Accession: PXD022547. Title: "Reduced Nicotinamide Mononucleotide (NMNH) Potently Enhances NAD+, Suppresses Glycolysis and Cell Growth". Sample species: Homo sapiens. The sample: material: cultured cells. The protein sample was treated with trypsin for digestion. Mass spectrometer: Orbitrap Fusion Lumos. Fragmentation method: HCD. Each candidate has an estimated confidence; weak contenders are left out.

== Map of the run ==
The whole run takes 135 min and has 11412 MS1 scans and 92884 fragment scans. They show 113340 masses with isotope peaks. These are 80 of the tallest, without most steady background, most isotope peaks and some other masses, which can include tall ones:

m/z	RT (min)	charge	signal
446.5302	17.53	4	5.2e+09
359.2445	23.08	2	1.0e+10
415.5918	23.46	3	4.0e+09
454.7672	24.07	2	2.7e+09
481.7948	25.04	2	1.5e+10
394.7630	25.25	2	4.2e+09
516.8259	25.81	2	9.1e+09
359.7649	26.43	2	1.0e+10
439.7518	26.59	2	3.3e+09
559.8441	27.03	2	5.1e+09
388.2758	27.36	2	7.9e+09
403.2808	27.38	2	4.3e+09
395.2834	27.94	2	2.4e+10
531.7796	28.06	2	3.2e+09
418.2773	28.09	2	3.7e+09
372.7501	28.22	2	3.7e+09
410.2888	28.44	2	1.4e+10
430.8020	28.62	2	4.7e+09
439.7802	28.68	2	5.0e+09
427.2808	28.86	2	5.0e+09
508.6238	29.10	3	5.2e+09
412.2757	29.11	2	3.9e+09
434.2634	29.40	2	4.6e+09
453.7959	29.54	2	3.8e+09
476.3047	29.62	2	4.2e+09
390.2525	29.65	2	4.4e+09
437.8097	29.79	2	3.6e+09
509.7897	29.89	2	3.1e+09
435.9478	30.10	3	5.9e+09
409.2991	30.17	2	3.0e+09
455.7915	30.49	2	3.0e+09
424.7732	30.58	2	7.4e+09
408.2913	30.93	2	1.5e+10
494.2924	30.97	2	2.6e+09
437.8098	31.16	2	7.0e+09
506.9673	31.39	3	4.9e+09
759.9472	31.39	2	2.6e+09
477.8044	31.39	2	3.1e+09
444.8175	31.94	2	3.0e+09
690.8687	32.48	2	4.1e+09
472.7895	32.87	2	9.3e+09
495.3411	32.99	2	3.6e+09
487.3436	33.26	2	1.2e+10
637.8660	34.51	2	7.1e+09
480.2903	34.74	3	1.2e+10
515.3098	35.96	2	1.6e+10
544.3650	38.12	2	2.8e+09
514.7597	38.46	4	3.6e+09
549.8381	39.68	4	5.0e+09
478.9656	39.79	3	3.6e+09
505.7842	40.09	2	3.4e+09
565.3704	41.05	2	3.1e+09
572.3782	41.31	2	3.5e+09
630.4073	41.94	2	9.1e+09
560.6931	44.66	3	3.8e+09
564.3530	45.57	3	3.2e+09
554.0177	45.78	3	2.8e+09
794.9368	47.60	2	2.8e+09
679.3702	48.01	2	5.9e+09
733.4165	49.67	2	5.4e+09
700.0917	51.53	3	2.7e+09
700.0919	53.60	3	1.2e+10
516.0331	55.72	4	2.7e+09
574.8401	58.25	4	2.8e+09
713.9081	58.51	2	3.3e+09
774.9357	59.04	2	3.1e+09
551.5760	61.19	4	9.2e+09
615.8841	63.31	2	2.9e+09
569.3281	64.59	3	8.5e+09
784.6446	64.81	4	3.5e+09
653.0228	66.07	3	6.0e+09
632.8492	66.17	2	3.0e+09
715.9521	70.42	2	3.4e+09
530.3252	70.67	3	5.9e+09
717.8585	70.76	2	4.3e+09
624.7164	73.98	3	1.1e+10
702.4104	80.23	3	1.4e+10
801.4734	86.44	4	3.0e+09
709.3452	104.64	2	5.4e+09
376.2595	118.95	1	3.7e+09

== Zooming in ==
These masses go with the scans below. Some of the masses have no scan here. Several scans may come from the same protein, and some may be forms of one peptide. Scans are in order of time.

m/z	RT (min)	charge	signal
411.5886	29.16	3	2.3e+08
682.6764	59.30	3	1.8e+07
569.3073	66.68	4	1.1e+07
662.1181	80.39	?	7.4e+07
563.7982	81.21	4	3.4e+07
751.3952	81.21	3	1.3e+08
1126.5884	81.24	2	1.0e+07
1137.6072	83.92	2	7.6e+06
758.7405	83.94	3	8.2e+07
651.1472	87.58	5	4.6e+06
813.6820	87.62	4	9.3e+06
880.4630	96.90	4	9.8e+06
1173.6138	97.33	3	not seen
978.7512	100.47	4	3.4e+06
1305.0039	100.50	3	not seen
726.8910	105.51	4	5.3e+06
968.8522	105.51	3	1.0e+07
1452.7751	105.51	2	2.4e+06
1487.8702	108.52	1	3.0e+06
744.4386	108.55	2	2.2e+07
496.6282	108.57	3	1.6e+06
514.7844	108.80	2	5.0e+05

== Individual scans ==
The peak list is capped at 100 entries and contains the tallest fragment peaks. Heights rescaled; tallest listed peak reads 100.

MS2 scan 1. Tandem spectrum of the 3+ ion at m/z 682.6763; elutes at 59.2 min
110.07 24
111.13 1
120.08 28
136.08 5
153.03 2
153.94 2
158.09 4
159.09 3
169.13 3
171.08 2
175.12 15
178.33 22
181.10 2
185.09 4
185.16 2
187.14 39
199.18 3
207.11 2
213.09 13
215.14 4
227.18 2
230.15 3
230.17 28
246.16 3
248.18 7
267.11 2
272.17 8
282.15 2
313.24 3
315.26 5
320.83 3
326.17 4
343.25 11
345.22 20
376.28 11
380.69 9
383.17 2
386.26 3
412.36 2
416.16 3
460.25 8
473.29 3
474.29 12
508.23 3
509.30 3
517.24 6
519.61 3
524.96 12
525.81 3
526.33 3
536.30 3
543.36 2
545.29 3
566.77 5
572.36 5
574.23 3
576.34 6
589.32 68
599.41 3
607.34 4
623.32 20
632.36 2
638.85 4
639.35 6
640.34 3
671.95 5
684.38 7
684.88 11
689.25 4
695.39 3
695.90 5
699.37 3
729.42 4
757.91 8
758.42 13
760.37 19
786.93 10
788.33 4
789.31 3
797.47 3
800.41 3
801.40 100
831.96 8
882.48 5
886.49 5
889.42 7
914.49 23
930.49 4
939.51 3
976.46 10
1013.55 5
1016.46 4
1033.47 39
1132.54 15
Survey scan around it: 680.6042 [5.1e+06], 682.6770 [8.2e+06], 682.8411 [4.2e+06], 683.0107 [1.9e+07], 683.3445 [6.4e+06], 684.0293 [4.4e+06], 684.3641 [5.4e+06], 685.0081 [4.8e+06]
Best candidate: [TMT6plex]-IMDPN[Deamidated]IVGSEHYDVAR (98%)
Peak identities: 110.07 (imm. H), 136.08 (imm. Y), 158.09 (y1-NH3+), 175.12 (y1+), 185.09 (int DP-CO), 213.09 (int DP), 230.17 (intact tag), 246.16 (y2+), 267.11 (int EH), 315.26 (a1+), 326.17 (int PN[Deamidated]I), 343.25 (b1+), 345.22 (y3+), 380.69 (y6++), 416.16 (int HYD), 460.25 (y4+), 474.29 (b2+), 508.23 (y9-H2O++), 517.24 (y9++), 566.77 (y10++), 589.32 (b3+), 623.32 (y5+), 760.37 (y6+), 801.40 (b5+), 886.49 (a6+), 889.42 (y7+), 914.49 (b6+), 976.46 (y8+), 1013.55 (b7+), 1033.47 (y9+), 1132.54 (y10+)

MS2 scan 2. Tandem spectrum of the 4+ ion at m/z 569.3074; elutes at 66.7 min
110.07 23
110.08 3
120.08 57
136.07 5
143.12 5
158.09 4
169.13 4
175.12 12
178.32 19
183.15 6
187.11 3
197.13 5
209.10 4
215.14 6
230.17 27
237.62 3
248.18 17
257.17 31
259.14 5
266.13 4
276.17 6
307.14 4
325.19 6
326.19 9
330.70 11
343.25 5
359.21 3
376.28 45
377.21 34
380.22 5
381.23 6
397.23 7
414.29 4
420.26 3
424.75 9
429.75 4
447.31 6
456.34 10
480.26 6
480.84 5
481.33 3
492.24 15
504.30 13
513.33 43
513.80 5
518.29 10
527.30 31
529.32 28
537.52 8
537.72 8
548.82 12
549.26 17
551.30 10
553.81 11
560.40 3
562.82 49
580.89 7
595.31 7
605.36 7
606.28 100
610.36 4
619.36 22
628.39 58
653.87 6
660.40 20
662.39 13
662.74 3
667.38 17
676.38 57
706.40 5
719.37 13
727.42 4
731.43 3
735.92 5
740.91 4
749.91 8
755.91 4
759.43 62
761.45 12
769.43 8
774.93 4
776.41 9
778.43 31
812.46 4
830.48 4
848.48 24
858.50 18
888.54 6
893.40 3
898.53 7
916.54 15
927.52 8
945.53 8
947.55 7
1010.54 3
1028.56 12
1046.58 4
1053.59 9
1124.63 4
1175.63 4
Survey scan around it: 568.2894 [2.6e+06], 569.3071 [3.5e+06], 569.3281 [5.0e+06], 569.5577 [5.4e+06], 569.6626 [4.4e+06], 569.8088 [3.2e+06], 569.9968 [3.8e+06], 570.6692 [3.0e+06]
Best candidate: [TMT6plex]-ELFSPLHALNFGIGGDTTR (99%)
Peak identities: 110.07 (imm. H), 120.08 (imm. F), 158.09 (y1-NH3+), 175.12 (y1+), 209.10 (int HA), 230.17 (intact tag), 237.62 (y4-H2O++), 259.14 (y2-NH3+), 266.13 (y5-H2O++), 276.17 (y2+), 359.21 (y3-H2O+), 377.21 (y3+), 492.24 (y4+), 518.29 (b7-H2O++), 527.30 (b7++), 549.26 (y5+), 553.81 (b8-H2O++), 562.82 (b8++), 606.28 (y6+), 610.36 (b9-H2O++), 619.36 (b3+), 667.38 (b10-H2O++), 676.38 (b10++), 706.40 (b4+), 719.37 (y7+), 740.91 (b11-H2O++), 749.91 (b11++), 769.43 (b12-H2O++), 778.43 (b12++), 888.54 (a6+), 898.53 (b6-H2O+), 916.54 (b6+), 1053.59 (b7+), 1124.63 (b8+)
Further peaks fit a co-eluting peptide: [TMT6plex]-ALDVMVSTFHK[TMT6plex] (3+), giving 376.28 (y1+), 414.29 (b2+), 529.32 (b3+), 628.39 (b4+), 660.40 (y3+), 759.43 (b5+), 761.45 (y4+), 848.48 (y5+), 858.50 (b6+), 945.53 (b7+), 947.55 (y6+), 1046.58 (b8+)

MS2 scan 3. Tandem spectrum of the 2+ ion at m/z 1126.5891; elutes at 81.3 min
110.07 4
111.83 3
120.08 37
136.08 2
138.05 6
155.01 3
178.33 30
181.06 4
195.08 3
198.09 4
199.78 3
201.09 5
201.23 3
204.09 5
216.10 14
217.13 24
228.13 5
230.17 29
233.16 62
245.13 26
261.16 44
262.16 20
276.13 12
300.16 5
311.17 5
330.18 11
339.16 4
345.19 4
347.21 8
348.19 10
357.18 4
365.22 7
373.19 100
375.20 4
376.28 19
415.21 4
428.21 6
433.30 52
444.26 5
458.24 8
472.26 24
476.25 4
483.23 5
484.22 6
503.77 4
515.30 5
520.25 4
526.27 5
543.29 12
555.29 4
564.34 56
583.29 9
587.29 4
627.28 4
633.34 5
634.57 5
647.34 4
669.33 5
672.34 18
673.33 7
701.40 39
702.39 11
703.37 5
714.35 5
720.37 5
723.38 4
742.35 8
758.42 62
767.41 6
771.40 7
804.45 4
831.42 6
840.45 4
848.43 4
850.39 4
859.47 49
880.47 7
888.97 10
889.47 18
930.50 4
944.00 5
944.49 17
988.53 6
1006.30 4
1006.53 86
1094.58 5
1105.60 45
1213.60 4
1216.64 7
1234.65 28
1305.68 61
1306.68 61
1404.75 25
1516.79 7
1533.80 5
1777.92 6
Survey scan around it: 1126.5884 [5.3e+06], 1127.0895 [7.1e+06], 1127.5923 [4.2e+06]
Best candidate: FLSQPFQVAEVFTGHMGK[TMT6plex] (99%)
Peak identities: 110.07 (imm. H), 120.08 (imm. F), 198.09 (int SQ-H2O), 201.09 (int AE), 216.10 (int SQ), 217.13 (int PF-CO), 228.13 (int QV), 230.17 (intact tag), 233.16 (a2+), 245.13 (int PF), 261.16 (b2+), 276.13 (int FQ), 300.16 (int VAE), 330.18 (b3-H2O+), 348.19 (b3+), 373.19 (int QPF), 376.28 (y1+), 428.21 (int QVAE), 433.30 (y2+), 458.24 (b4-H2O+), 472.26 (int PFQV), 476.25 (b4+), 543.29 (int PFQVA), 555.29 (b5-H2O+), 564.34 (y3+), 672.34 (int PFQVAE), 701.40 (y4+), 720.37 (b6+), 758.42 (y5+), 840.45 (y13++), 848.43 (b7+), 859.47 (y6+), 888.97 (y14++), 889.47 (y14++ 13C), 944.00 (y15-H2O++), 944.49 (y15-NH3++), 988.53 (y7-H2O+), 1006.53 (y7+), 1105.60 (y8+), 1216.64 (y9-H2O+), 1234.65 (y9+), 1305.68 (y10+), 1306.68 (y10+ 13C), 1404.75 (y11+)

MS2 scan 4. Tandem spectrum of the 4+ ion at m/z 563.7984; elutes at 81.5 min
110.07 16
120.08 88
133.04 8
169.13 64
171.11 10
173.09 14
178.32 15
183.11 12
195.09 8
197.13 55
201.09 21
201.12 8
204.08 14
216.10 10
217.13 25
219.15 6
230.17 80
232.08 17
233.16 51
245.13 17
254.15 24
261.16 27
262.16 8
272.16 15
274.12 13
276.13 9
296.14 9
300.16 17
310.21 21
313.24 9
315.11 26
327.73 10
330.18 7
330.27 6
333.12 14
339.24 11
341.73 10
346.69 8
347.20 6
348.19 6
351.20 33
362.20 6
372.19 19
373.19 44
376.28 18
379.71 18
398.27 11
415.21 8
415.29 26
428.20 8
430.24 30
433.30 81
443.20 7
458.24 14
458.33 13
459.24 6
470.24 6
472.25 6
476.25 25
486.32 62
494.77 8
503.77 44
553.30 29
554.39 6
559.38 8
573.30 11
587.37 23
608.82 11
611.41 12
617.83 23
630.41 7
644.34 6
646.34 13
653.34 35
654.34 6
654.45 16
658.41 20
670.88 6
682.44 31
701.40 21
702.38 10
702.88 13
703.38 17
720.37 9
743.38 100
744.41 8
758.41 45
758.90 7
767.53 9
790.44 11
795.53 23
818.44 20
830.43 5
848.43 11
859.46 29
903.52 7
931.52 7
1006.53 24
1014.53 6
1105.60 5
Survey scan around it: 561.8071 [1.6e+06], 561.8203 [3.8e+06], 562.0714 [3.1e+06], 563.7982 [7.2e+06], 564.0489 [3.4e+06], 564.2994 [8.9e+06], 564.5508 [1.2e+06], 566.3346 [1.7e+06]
Same neutral mass as scan 3, in a different charge state and at about the same time. Shared peaks include scan 3's b7+, y1+, y2+, y4+, y5+, y6+, y7+ and y8+.
Best candidate: FLSQPFQVAEVFTGHMGK[TMT6plex] (99%)
Peak identities: 110.07 (imm. H), 120.08 (imm. F), 230.17 (intact tag), 233.16 (a2+), 261.16 (b2+), 296.14 (int TGH), 300.16 (int VAE), 330.18 (b3-H2O+), 348.19 (b3+), 351.20 (y4++), 373.19 (int QPF), 376.28 (y1+), 379.71 (y5++), 415.29 (y2-H2O+), 430.24 (y6++), 433.30 (y2+), 443.20 (int FTGH), 458.24 (b4-H2O+), 472.25 (int PFQV), 476.25 (b4+), 494.77 (y7-H2O++), 503.77 (y7++), 553.30 (y8++), 573.30 (b5+), 608.82 (y9-H2O++), 617.83 (y9++), 644.34 (y10-H2O++), 653.34 (y10++), 701.40 (y4+), 702.88 (y11++), 703.38 (y11++ 13C), 720.37 (b6+), 758.41 (y5+), 848.43 (b7+), 859.46 (y6+), 1006.53 (y7+), 1105.60 (y8+)

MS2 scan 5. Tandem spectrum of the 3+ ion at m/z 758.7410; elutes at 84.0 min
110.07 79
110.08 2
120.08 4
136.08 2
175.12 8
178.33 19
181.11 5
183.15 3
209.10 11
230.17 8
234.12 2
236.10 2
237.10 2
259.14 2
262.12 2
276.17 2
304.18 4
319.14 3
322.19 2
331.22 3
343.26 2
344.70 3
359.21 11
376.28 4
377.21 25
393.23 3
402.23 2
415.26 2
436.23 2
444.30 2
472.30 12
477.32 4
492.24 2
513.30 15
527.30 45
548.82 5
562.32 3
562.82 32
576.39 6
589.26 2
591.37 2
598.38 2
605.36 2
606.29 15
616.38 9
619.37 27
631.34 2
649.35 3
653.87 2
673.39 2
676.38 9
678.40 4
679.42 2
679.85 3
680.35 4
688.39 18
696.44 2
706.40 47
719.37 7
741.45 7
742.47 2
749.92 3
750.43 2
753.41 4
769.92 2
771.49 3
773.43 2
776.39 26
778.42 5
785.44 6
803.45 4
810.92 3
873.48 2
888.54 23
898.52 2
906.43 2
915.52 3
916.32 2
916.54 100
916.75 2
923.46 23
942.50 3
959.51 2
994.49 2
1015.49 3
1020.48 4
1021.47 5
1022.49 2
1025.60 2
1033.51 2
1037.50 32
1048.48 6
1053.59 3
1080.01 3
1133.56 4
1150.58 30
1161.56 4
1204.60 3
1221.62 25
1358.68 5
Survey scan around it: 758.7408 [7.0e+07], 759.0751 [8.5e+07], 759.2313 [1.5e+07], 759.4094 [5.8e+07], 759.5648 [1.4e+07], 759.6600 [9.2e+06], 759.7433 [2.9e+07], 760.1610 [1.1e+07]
The same neutral mass as scan 2, at another charge, but 17 min later. The peaks in common include scan 2's b11++, b12++, y1+, y2+, y3+, y4+, y6+ and y7+.
Best candidate: [TMT6plex]-ELFSPLHALNFGIGGDTTR (99%)
Peak identities: 110.07 (imm. H), 120.08 (imm. F), 175.12 (y1+), 181.11 (int HA-CO), 209.10 (int HA), 230.17 (intact tag), 234.12 (int NF-CO), 259.14 (y2-NH3+), 262.12 (int NF), 276.17 (y2+), 319.14 (int NFG), 322.19 (int LHA), 331.22 (a1+), 359.21 (b1+), 377.21 (y3+), 436.23 (int HALN), 444.30 (a2+), 472.30 (b2+), 492.24 (y4+), 527.30 (b7++), 562.82 (b8++), 589.26 (y6-NH3+), 591.37 (a3+), 606.29 (y6+), 619.37 (b3+), 676.38 (b10++), 678.40 (a4+), 679.85 (y13++), 688.39 (b4-H2O+), 706.40 (b4+), 719.37 (y7+), 749.92 (b11++), 769.92 (b12-NH3++), 776.39 (y8+), 778.42 (b12++), 785.44 (b5-H2O+), 803.45 (b5+), 888.54 (a6+), 898.52 (b6-H2O+), 906.43 (y9-NH3+), 916.54 (b6+), 923.46 (y9+), 1020.48 (y10-NH3+), 1025.60 (a7+), 1037.50 (y10+), 1053.59 (b7+), 1133.56 (y11-NH3+), 1150.58 (y11+), 1204.60 (y12-NH3+), 1221.62 (y12+), 1358.68 (y13+)

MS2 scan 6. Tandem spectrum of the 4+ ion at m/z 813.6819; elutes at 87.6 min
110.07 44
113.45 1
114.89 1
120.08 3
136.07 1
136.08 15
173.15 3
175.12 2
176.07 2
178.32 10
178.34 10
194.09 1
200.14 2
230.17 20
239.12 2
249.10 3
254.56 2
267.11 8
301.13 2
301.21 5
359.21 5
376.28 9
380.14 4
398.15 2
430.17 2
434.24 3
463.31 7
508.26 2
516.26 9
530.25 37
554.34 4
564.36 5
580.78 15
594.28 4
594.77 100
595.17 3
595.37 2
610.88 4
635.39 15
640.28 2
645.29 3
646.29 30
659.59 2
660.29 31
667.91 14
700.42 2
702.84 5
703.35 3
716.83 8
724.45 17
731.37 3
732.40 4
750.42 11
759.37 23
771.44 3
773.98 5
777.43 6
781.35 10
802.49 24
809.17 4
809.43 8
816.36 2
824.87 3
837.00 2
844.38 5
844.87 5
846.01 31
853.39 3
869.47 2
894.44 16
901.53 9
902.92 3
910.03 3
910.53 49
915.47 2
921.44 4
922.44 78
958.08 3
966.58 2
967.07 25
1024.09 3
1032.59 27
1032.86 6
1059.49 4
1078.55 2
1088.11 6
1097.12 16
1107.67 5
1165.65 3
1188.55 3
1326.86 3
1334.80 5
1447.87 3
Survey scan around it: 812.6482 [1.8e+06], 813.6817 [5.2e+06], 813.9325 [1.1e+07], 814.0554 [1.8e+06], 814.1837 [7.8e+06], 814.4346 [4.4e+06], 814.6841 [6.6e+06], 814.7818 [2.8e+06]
Best candidate: [TMT6plex]-EGN[Deamidated]DLYHEMIESGVINLK[TMT6plex]DATSK[TMT6plex] (95%)
Peak identities: 110.07 (imm. H), 136.08 (imm. Y), 230.17 (intact tag), 249.10 (int HE-H2O), 267.11 (int HE), 301.13 (int YH), 359.21 (b1+), 376.28 (y1+), 380.14 (int HEM-H2O), 398.15 (int HEM), 430.17 (int YHE), 463.31 (y2+), 530.25 (b7++), 554.34 (y6++), 564.36 (y3+), 594.77 (b8++), 610.88 (y7++), 635.39 (y4+), 646.29 (b4+), 660.29 (b9++), 667.91 (y8++), 700.42 (int NLK[TMT6plex]D), 716.83 (b10++), 724.45 (y9++), 731.37 (a5+), 750.42 (y5+), 759.37 (b5+), 773.98 (y10++), 777.43 (y17+++), 781.35 (b11++), 802.49 (y11++), 809.17 (p-H2O++++), 809.43 (p-NH3++++), 816.36 (b12-NH3++), 824.87 (b12++), 837.00 (y12-H2O++), 844.38 (b13-H2O++), 844.87 (b13-NH3++), 846.01 (y12++), 853.39 (b13++), 869.47 (y19+++), 894.44 (a6+), 901.53 (y13-H2O++), 902.92 (b14++), 910.53 (y13++), 922.44 (b6+), 958.08 (y14-H2O++), 967.07 (y14++), 1024.09 (y15-NH3++), 1032.59 (y15++), 1059.49 (b7+), 1088.11 (y16-H2O++), 1097.12 (y16++), 1107.67 (y6+), 1165.65 (y17++), 1188.55 (b8+), 1334.80 (y8+)

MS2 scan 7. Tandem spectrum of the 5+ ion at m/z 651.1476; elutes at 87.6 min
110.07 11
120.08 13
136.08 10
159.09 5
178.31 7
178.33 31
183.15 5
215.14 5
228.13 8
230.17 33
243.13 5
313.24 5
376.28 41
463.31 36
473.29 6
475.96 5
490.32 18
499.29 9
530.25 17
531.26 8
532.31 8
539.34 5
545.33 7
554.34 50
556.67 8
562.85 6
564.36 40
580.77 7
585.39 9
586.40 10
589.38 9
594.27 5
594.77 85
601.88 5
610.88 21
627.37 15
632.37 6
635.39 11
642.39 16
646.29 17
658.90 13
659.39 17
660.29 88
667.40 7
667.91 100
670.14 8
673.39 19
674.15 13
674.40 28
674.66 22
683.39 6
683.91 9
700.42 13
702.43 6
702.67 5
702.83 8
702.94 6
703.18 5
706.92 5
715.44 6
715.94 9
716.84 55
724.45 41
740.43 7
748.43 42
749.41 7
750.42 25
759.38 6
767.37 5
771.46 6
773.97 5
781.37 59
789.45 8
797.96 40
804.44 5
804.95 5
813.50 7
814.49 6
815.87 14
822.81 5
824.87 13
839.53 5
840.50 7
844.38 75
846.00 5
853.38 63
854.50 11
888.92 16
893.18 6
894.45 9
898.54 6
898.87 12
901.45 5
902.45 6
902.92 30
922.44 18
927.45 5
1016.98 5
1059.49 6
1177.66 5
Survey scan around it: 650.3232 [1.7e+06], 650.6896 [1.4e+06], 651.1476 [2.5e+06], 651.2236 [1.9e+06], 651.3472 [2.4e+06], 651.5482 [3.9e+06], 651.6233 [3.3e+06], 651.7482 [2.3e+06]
Same neutral mass as scan 6, at another charge and at about the same time. Recurring here: that scan's y2+, y3+, y4+, y5+, y6++, y7++, y8++ and y9++.
Best candidate: [TMT6plex]-EGN[Deamidated]DLYHEMIESGVINLK[TMT6plex]DATSK[TMT6plex] (95%)
Peak identities: 110.07 (imm. H), 136.08 (imm. Y), 215.14 (int IE-CO), 228.13 (int IN), 230.17 (intact tag), 243.13 (int IE), 376.28 (y1+), 463.31 (y2+), 473.29 (int K[TMT6plex]D), 530.25 (b7++), 531.26 (b3+), 545.33 (y6-H2O++), 554.34 (y6++), 564.36 (y3+), 585.39 (int NLK[TMT6plex]), 594.77 (b8++), 601.88 (y7-H2O++), 610.88 (y7++), 635.39 (y4+), 646.29 (b4+), 658.90 (y8-H2O++), 659.39 (y8-NH3++), 660.29 (b9++), 667.91 (y8++), 700.42 (int NLK[TMT6plex]D), 715.44 (y9-H2O++), 715.94 (y9-NH3++), 716.84 (b10++), 724.45 (y9++), 750.42 (y5+), 759.38 (b5+), 815.87 (b12-H2O++), 824.87 (b12++), 844.38 (b13-H2O++), 853.38 (b13++), 902.92 (b14++), 922.44 (b6+), 1059.49 (b7+)

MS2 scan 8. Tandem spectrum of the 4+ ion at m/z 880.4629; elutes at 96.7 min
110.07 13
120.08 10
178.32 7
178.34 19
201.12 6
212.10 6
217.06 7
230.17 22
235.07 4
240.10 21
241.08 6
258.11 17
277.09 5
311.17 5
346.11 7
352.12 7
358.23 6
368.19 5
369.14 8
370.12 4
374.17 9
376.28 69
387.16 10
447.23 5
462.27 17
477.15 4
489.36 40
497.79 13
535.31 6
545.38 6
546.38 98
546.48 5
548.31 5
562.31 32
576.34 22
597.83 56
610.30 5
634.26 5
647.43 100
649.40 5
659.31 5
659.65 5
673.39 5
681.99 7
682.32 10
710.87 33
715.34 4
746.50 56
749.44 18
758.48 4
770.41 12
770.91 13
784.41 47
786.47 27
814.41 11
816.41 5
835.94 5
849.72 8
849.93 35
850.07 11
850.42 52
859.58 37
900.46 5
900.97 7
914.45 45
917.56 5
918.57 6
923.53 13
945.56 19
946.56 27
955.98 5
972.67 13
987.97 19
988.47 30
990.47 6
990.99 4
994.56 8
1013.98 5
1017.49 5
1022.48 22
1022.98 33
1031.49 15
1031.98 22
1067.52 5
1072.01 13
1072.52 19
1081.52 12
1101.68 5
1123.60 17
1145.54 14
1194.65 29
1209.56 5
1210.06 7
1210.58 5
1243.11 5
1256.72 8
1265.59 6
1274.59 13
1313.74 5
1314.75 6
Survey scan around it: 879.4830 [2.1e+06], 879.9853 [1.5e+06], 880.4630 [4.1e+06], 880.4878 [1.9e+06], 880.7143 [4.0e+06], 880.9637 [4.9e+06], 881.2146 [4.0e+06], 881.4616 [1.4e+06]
Best candidate: [TMT6plex]-QFAPIHAEAPEFMEM[Oxidation]SVEQEILVTGIK[TMT6plex] (98%)
Peak identities: 110.07 (imm. H), 120.08 (imm. F), 201.12 (int VT), 217.06 (int M[Oxidation]S-H2O), 230.17 (intact tag), 235.07 (int M[Oxidation]S), 240.10 (int EQ-H2O), 258.11 (int EQ), 277.09 (int EM[Oxidation]), 358.23 (b1+), 374.17 (int PEF), 376.28 (y1+), 462.27 (b6++), 489.36 (y2+), 497.79 (b7++), 546.38 (y3+), 562.31 (b8++), 576.34 (b3+), 597.83 (b9++), 634.26 (int PEFME), 647.43 (y4+), 673.39 (b4+), 710.87 (b11++), 746.50 (y5+), 758.48 (a5+), 784.41 (b12++), 786.47 (b5+), 849.93 (b13++), 850.42 (b13++ 13C), 859.58 (y6+), 914.45 (b14++), 923.53 (b6+), 972.67 (y7+), 987.97 (b15++), 988.47 (b15++ 13C), 994.56 (b7+), 1022.48 (b16-H2O++), 1022.98 (b16-NH3++), 1031.49 (b16++), 1031.98 (b16++ 13C), 1072.01 (b17-H2O++), 1072.52 (b17-H2O++ 13C), 1123.60 (b8+), 1145.54 (b18++), 1194.65 (b9+), 1209.56 (b19++), 1210.06 (b19++ 13C)

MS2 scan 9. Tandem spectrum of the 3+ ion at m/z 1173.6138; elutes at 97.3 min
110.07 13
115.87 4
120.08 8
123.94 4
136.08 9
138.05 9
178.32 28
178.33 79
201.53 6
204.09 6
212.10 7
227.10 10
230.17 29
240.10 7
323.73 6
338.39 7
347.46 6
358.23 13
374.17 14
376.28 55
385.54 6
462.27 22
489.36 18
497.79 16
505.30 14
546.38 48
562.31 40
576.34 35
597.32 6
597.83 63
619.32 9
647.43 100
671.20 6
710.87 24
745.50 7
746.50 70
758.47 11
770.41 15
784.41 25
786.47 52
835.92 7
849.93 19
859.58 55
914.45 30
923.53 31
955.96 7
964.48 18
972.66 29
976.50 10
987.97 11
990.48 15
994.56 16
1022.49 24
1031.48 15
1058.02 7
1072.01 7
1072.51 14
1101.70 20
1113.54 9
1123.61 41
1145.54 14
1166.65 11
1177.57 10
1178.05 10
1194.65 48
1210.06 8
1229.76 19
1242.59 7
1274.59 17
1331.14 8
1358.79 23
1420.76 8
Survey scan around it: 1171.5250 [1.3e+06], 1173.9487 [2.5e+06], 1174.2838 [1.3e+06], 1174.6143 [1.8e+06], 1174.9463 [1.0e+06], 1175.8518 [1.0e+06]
The same neutral mass as scan 8, at another charge. The peaks in common include that scan's b18++, y1+, y2+, y3+, y4+, y5+, y6+ and y7+.
Best candidate: [TMT6plex]-QFAPIHAEAPEFMEM[Oxidation]SVEQEILVTGIK[TMT6plex] (98%)
Peak identities: 110.07 (imm. H), 120.08 (imm. F), 227.10 (int PE), 230.17 (intact tag), 358.23 (b1+), 374.17 (int PEF), 376.28 (y1+), 462.27 (b6++), 489.36 (y2+), 497.79 (b7++), 505.30 (b2+), 546.38 (y3+), 562.31 (b8++), 576.34 (b3+), 597.83 (b9++), 619.32 (int PIHAEA), 647.43 (y4+), 710.87 (b11++), 746.50 (y5+), 784.41 (b12++), 786.47 (b5+), 849.93 (b13++), 859.58 (y6+), 914.45 (b14++), 923.53 (b6+), 972.66 (y7+), 987.97 (b15++), 994.56 (b7+), 1022.49 (b16-H2O++), 1031.48 (b16++), 1072.01 (b17-H2O++), 1072.51 (b17-NH3++), 1101.70 (y8+), 1123.61 (b8+), 1145.54 (b18++), 1166.65 (a9+), 1194.65 (b9+), 1229.76 (y9+), 1358.79 (y10+), 1420.76 (b11+)

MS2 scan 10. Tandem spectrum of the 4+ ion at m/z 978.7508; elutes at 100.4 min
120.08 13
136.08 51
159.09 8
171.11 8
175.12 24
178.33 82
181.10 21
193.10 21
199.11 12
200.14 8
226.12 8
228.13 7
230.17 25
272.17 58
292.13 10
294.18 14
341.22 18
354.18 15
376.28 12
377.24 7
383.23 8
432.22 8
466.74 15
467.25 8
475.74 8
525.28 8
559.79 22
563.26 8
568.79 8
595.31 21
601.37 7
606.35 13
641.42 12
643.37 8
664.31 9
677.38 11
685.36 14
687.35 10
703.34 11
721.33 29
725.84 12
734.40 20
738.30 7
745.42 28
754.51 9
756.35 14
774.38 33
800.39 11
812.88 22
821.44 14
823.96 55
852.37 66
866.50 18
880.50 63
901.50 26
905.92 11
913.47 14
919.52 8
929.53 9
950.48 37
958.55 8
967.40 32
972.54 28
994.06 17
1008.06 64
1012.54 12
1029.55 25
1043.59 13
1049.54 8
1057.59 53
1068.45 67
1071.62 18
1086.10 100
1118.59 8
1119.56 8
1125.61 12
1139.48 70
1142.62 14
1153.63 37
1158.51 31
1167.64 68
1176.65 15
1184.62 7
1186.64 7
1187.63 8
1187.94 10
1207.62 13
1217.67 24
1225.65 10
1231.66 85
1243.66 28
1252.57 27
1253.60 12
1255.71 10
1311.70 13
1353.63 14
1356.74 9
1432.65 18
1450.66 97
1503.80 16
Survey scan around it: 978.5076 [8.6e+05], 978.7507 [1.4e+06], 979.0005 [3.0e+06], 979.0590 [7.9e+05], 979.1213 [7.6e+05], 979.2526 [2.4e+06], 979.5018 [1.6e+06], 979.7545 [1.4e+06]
Best candidate: [TMT6plex]-FTQAGSEVSALLGRIPSAVGYQPTLATDMGTMQER (99%)
Peak identities: 120.08 (imm. F), 136.08 (imm. Y), 171.11 (int LG), 175.12 (y1+), 181.10 (int PT-H2O), 199.11 (int PT), 226.12 (int QP), 228.13 (int AVG), 230.17 (intact tag), 292.13 (int YQ), 377.24 (b1+), 383.23 (int PTLA), 432.22 (y3+), 563.26 (y4+), 606.35 (b3+), 664.31 (y5+), 677.38 (b4+), 721.33 (y6+), 725.84 (y13++), 734.40 (b5+), 821.44 (b6+), 823.96 (b14++), 852.37 (y7+), 880.50 (b15++), 950.48 (b7+), 967.40 (y8+), 972.54 (b17++), 1008.06 (b18++), 1049.54 (b8+), 1057.59 (b19++), 1068.45 (y9+), 1086.10 (b20++), 1119.56 (b9-NH3+), 1139.48 (y10+), 1167.64 (b21++), 1207.62 (b10+), 1231.66 (b22++), 1252.57 (y11+), 1432.65 (y13-H2O+), 1450.66 (y13+)
Further peaks fit a co-eluting peptide: [TMT6plex]-EAGEASPGDDPQQLWLVLDGIQDPR (3+), giving 272.17 (y2+), 685.36 (y6+), 687.35 (b5+), 774.38 (b6+), 800.39 (y7+), 913.47 (y8+), 1012.54 (y9+), 1158.51 (b10+), 1311.70 (y11+)

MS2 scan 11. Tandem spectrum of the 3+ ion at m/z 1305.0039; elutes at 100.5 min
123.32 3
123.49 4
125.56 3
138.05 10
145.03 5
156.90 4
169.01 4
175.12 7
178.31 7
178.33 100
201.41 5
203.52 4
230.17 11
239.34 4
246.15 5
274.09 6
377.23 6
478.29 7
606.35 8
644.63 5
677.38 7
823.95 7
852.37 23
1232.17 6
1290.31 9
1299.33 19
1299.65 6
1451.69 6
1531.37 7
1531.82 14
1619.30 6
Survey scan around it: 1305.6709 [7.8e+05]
Best candidate: [TMT6plex]-FTQAGSEVSALLGRIPSAVGYQPTLATDMGTMQER via the M+1 peak (60%)
Peak identities: 175.12 (y1+), 230.17 (intact tag), 377.23 (b1+), 478.29 (b2+), 606.35 (b3+), 677.38 (b4+), 823.95 (b14++), 852.37 (y7+)

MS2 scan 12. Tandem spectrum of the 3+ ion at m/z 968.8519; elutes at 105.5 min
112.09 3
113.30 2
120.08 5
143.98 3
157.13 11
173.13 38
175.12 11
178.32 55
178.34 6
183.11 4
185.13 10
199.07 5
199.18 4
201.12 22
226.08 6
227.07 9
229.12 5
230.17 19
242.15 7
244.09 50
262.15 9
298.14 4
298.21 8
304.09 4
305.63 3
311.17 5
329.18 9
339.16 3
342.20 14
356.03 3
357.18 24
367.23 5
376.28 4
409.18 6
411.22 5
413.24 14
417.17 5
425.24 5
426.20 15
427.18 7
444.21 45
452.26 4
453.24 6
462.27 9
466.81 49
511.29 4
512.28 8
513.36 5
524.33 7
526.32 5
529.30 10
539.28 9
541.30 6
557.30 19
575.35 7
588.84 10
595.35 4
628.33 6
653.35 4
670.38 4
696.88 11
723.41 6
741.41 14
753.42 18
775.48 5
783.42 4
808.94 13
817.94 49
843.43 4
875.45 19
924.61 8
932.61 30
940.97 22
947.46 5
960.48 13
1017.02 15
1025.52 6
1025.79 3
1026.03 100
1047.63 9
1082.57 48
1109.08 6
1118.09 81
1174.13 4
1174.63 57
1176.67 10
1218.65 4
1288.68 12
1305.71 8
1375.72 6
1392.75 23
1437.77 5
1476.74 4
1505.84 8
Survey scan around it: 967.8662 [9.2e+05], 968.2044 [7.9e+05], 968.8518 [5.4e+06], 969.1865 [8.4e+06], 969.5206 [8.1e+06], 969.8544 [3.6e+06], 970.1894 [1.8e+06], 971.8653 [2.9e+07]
Best candidate: SLQDIIAILGMDELSEEDK[TMT6plex]LTVSR (99%)
Peak identities: 112.09 (imm. R-NH3), 157.13 (int IA-CO), 173.13 (a2+), 175.12 (y1+), 183.11 (b2-H2O+), 185.13 (int IA), 201.12 (b2+), 229.12 (int DI), 230.17 (intact tag), 242.15 (int LQ), 244.09 (int QD), 262.15 (y2+), 298.21 (int IIA), 304.09 (int GMD), 311.17 (b3-H2O+), 329.18 (b3+), 342.20 (int DII), 357.18 (int LQD), 413.24 (int DIIA), 426.20 (b4-H2O+), 427.18 (b4-NH3+), 444.21 (b4+), 462.27 (y4+), 466.81 (y6++), 524.33 (y7++), 529.30 (a5+), 539.28 (b5-H2O+), 557.30 (b5+), 575.35 (y5+), 588.84 (y8++), 670.38 (b6+), 696.88 (y10++), 723.41 (b7-H2O+), 741.41 (b7+), 753.42 (y11++), 808.94 (y12-H2O++), 817.94 (y12++), 875.45 (y13++), 932.61 (y6+), 940.97 (y14++), 960.48 (y15-H2O++), 1017.02 (y16-H2O++), 1026.03 (y16++), 1047.63 (y7+), 1082.57 (y17++), 1109.08 (y18-H2O++), 1118.09 (y18++), 1174.63 (y19++), 1176.67 (y8+), 1288.68 (y21++), 1305.71 (y9+), 1375.72 (y10-NH3+), 1392.75 (y10+), 1505.84 (y11+)

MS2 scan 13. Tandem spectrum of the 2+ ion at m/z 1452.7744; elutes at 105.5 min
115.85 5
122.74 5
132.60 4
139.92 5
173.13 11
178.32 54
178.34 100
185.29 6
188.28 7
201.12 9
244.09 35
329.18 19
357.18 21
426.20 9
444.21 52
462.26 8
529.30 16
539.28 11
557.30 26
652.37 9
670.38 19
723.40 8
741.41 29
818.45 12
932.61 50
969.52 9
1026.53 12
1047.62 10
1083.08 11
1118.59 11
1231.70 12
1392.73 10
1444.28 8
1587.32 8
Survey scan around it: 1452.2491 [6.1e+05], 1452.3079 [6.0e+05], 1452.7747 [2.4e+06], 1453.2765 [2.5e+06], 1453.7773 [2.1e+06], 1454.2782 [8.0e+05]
The same neutral mass as scan 12, at another charge and at about the same time. The peaks in common include scan 12's b4+, b5+, b6+, b7+, y4+, y6+, y7+ and y10+.
Best candidate: SLQDIIAILGMDELSEEDK[TMT6plex]LTVSR (90%)
Peak identities: 173.13 (a2+), 201.12 (b2+), 244.09 (int QD), 329.18 (b3+), 357.18 (int LQD), 426.20 (b4-H2O+), 444.21 (b4+), 462.26 (y4+), 529.30 (a5+), 539.28 (b5-H2O+), 557.30 (b5+), 652.37 (b6-H2O+), 670.38 (b6+), 723.40 (b7-H2O+), 741.41 (b7+), 932.61 (y6+), 1047.62 (y7+), 1392.73 (y10+), 1444.28 (p-NH3++)

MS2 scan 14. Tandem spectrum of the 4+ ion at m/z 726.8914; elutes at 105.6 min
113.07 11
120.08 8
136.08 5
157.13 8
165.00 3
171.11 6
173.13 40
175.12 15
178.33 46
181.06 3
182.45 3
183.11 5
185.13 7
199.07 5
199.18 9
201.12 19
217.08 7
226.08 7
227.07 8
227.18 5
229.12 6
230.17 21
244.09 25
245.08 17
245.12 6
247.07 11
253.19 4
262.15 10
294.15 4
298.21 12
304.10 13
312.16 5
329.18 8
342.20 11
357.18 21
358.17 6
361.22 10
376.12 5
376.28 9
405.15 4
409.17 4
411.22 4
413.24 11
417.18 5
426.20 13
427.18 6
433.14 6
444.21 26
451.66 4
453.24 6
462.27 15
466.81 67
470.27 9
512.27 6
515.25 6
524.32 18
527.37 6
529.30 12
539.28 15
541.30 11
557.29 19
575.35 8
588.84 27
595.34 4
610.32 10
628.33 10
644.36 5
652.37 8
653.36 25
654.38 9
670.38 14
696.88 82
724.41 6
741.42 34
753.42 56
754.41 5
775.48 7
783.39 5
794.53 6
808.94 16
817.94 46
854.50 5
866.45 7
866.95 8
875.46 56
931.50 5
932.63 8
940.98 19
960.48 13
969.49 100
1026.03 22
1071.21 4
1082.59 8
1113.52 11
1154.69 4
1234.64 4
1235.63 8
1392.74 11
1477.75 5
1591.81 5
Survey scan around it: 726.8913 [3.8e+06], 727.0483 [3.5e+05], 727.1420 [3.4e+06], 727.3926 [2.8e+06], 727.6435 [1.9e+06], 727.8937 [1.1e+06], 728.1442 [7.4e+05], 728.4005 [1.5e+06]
The same neutral mass as scan 13, in a different charge state and at about the same time. Recurring here: that scan's b2+, b3+, b4+, b5+, b6+, b7+, y4+ and y10+.
Best candidate: SLQDIIAILGMDELSEEDK[TMT6plex]LTVSR (99%)
Peak identities: 157.13 (int IA-CO), 171.11 (int LG), 173.13 (a2+), 175.12 (y1+), 183.11 (b2-H2O+), 185.13 (int IA), 199.07 (int SE-H2O), 199.18 (int II-CO), 201.12 (b2+), 217.08 (int SE), 227.07 (int DE-H2O), 227.18 (int II), 229.12 (int DI), 230.17 (intact tag), 244.09 (int QD), 245.08 (int DE), 245.12 (y2-NH3+), 247.07 (int MD), 262.15 (y2+), 298.21 (int IIA), 304.10 (int GMD), 312.16 (b3-NH3+), 329.18 (b3+), 342.20 (int DII), 357.18 (int LQD), 361.22 (y3+), 376.12 (int MDE), 413.24 (int DIIA), 417.18 (int LGMD), 426.20 (b4-H2O+), 427.18 (b4-NH3+), 433.14 (int GMDE), 444.21 (b4+), 462.27 (y4+), 466.81 (y6++), 524.32 (y7++), 529.30 (a5+), 539.28 (b5-H2O+), 557.29 (b5+), 575.35 (y5+), 588.84 (y8++), 644.36 (y9-H2O++), 652.37 (b6-H2O+), 653.36 (y9++), 670.38 (b6+), 696.88 (y10++), 741.42 (b7+), 753.42 (y11++), 808.94 (y12-H2O++), 817.94 (y12++), 854.50 (b8+), 866.45 (y13-H2O++), 866.95 (y13-NH3++), 875.46 (y13++), 940.98 (y14++), 960.48 (y15-H2O++), 969.49 (y15++), 1026.03 (y16++), 1392.74 (y10+)

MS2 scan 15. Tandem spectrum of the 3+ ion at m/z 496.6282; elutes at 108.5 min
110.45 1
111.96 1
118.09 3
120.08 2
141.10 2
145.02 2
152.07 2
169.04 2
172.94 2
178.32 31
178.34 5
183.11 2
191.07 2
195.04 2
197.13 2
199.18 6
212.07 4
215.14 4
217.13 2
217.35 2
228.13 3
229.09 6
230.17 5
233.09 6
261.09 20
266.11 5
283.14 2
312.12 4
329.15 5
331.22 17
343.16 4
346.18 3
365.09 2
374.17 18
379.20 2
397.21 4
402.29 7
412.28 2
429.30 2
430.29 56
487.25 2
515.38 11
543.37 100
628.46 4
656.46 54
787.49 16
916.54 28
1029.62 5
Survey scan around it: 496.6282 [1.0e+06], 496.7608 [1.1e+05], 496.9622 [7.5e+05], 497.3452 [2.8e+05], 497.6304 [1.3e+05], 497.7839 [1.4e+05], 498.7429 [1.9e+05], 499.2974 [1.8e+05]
Best candidate: [TMT6plex]-TVLIMELINNV (99%)
Peak identities: 118.09 (y1+), 228.13 (int IN), 229.09 (int NN), 230.17 (intact tag), 233.09 (int ME-CO), 261.09 (int ME), 329.15 (y3-NH3+), 331.22 (b1+), 374.17 (int IME), 402.29 (a2+), 412.28 (b2-H2O+), 430.29 (b2+), 515.38 (a3+), 543.37 (b3+), 628.46 (a4+), 656.46 (b4+), 787.49 (b5+), 916.54 (b6+), 1029.62 (b7+)

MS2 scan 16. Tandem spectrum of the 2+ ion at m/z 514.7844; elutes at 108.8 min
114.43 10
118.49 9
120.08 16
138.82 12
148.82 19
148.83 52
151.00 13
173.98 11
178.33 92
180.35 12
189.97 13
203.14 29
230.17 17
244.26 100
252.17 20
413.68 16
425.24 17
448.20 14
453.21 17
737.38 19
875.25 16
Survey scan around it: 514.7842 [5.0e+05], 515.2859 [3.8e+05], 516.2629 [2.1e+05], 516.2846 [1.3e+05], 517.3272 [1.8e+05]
Best candidate: unknown

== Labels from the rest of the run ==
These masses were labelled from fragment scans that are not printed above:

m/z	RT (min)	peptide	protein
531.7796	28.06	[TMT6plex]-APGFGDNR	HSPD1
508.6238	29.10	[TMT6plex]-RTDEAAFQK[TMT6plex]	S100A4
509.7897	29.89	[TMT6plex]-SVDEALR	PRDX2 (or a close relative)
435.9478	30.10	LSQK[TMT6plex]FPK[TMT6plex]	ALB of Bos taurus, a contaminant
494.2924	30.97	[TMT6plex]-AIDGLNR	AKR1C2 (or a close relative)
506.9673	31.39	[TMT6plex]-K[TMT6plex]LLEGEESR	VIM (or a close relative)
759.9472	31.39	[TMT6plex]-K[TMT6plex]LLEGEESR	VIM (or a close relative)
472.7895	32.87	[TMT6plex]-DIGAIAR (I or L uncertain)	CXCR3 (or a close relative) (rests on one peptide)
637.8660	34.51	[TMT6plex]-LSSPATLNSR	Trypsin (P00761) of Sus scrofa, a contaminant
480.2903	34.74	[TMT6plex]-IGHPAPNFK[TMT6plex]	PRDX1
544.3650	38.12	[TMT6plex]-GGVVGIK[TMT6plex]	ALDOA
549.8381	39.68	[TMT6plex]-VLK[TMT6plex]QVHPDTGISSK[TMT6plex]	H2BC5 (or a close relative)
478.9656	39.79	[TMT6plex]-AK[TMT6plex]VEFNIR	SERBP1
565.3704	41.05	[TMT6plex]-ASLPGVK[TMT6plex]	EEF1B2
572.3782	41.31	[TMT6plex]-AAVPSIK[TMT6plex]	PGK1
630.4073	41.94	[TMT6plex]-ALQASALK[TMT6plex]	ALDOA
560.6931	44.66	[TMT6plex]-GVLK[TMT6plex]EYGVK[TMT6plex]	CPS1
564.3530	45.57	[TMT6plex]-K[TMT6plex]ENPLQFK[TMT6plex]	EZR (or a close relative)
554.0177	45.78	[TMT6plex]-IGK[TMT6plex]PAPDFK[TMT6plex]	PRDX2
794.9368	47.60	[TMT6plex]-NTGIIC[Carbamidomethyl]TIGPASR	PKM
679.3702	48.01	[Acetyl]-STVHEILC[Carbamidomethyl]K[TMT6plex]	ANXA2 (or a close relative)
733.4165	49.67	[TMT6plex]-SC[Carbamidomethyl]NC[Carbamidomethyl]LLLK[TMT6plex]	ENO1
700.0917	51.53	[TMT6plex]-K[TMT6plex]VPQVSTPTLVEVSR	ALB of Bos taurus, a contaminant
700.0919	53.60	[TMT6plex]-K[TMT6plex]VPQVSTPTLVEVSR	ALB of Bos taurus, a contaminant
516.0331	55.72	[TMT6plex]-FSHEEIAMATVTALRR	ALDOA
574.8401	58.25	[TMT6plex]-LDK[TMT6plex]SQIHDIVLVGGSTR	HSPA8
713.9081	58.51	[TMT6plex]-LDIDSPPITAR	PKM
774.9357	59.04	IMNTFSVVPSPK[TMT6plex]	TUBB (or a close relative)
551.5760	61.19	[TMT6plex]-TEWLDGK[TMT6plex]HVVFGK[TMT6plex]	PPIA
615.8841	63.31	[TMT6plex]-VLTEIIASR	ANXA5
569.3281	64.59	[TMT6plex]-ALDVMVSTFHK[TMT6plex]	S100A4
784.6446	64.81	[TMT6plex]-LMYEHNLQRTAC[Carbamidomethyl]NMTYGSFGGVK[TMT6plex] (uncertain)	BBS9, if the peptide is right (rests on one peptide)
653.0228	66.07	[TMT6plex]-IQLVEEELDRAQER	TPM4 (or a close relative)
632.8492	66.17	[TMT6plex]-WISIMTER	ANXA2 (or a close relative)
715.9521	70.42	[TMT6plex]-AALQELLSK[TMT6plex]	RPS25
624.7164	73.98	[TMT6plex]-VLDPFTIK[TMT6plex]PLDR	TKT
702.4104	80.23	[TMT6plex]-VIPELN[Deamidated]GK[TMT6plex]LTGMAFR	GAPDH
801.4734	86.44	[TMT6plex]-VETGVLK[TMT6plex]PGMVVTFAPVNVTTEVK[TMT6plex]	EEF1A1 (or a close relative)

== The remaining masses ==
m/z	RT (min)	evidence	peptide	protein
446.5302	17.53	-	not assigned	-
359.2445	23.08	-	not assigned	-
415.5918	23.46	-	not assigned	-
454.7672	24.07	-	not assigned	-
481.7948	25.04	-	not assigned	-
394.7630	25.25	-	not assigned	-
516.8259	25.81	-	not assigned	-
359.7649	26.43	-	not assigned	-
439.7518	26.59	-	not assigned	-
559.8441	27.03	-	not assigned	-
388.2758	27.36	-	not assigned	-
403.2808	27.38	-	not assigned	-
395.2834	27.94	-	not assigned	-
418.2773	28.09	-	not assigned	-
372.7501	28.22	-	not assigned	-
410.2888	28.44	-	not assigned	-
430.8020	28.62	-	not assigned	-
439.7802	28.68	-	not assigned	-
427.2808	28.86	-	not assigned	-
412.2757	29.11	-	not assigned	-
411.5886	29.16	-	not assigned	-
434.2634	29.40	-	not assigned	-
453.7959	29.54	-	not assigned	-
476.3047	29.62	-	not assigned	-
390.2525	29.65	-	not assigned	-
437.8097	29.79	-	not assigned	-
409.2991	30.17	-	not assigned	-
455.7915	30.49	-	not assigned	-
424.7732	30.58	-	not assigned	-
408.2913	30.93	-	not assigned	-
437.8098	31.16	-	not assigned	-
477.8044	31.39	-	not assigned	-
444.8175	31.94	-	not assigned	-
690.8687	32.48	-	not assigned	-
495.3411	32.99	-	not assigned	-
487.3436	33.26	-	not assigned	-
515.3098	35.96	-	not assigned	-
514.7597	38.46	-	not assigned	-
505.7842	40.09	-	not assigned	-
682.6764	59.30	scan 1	[TMT6plex]-IMDPN[Deamidated]IVGSEHYDVAR	ATP5F1B
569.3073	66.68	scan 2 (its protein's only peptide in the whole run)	[TMT6plex]-ELFSPLHALNFGIGGDTTR	PAFAH1B2 (rests on one peptide)
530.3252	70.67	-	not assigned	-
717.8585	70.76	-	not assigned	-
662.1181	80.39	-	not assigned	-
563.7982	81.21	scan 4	FLSQPFQVAEVFTGHMGK[TMT6plex]	ATP5F1B
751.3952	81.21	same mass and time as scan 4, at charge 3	FLSQPFQVAEVFTGHMGK[TMT6plex]	ATP5F1B
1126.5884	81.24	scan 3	FLSQPFQVAEVFTGHMGK[TMT6plex]	ATP5F1B
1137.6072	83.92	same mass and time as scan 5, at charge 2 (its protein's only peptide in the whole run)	[TMT6plex]-ELFSPLHALNFGIGGDTTR	PAFAH1B2 (rests on one peptide)
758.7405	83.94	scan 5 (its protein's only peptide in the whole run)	[TMT6plex]-ELFSPLHALNFGIGGDTTR	PAFAH1B2 (rests on one peptide)
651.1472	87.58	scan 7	[TMT6plex]-EGN[Deamidated]DLYHEMIESGVINLK[TMT6plex]DATSK[TMT6plex]	ATP5F1B
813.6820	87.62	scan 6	[TMT6plex]-EGN[Deamidated]DLYHEMIESGVINLK[TMT6plex]DATSK[TMT6plex]	ATP5F1B
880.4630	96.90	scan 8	[TMT6plex]-QFAPIHAEAPEFMEM[Oxidation]SVEQEILVTGIK[TMT6plex]	ATP5F1B
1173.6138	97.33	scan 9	[TMT6plex]-QFAPIHAEAPEFMEM[Oxidation]SVEQEILVTGIK[TMT6plex]	ATP5F1B
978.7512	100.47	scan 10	[TMT6plex]-FTQAGSEVSALLGRIPSAVGYQPTLATDMGTMQER	ATP5F1B
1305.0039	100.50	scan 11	[TMT6plex]-FTQAGSEVSALLGRIPSAVGYQPTLATDMGTMQER via the M+1 peak (uncertain)	ATP5F1B, if the peptide is right
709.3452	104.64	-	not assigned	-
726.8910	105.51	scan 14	SLQDIIAILGMDELSEEDK[TMT6plex]LTVSR	ATP5F1B
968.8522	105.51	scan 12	SLQDIIAILGMDELSEEDK[TMT6plex]LTVSR	ATP5F1B
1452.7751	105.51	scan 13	SLQDIIAILGMDELSEEDK[TMT6plex]LTVSR	ATP5F1B
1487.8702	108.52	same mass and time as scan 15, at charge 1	[TMT6plex]-TVLIMELINNV	ATP5F1B
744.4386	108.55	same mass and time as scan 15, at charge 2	[TMT6plex]-TVLIMELINNV	ATP5F1B
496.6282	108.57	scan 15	[TMT6plex]-TVLIMELINNV	ATP5F1B
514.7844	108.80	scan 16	not assigned	-
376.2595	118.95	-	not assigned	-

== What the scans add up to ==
- Scans 1, 3, 4, 6, 7, 8, 9, 10, 12, 13, 14 and 15: 7 peptides of ATP synthase F(1) complex subunit beta, mitochondrial (ATP5F1B, P06576). These scans cover residues 162-188, 213-223, 242-264, 311-345, 407-422, 433-456 and 463-480 of its 529 residues. Scan 11 may belong here too.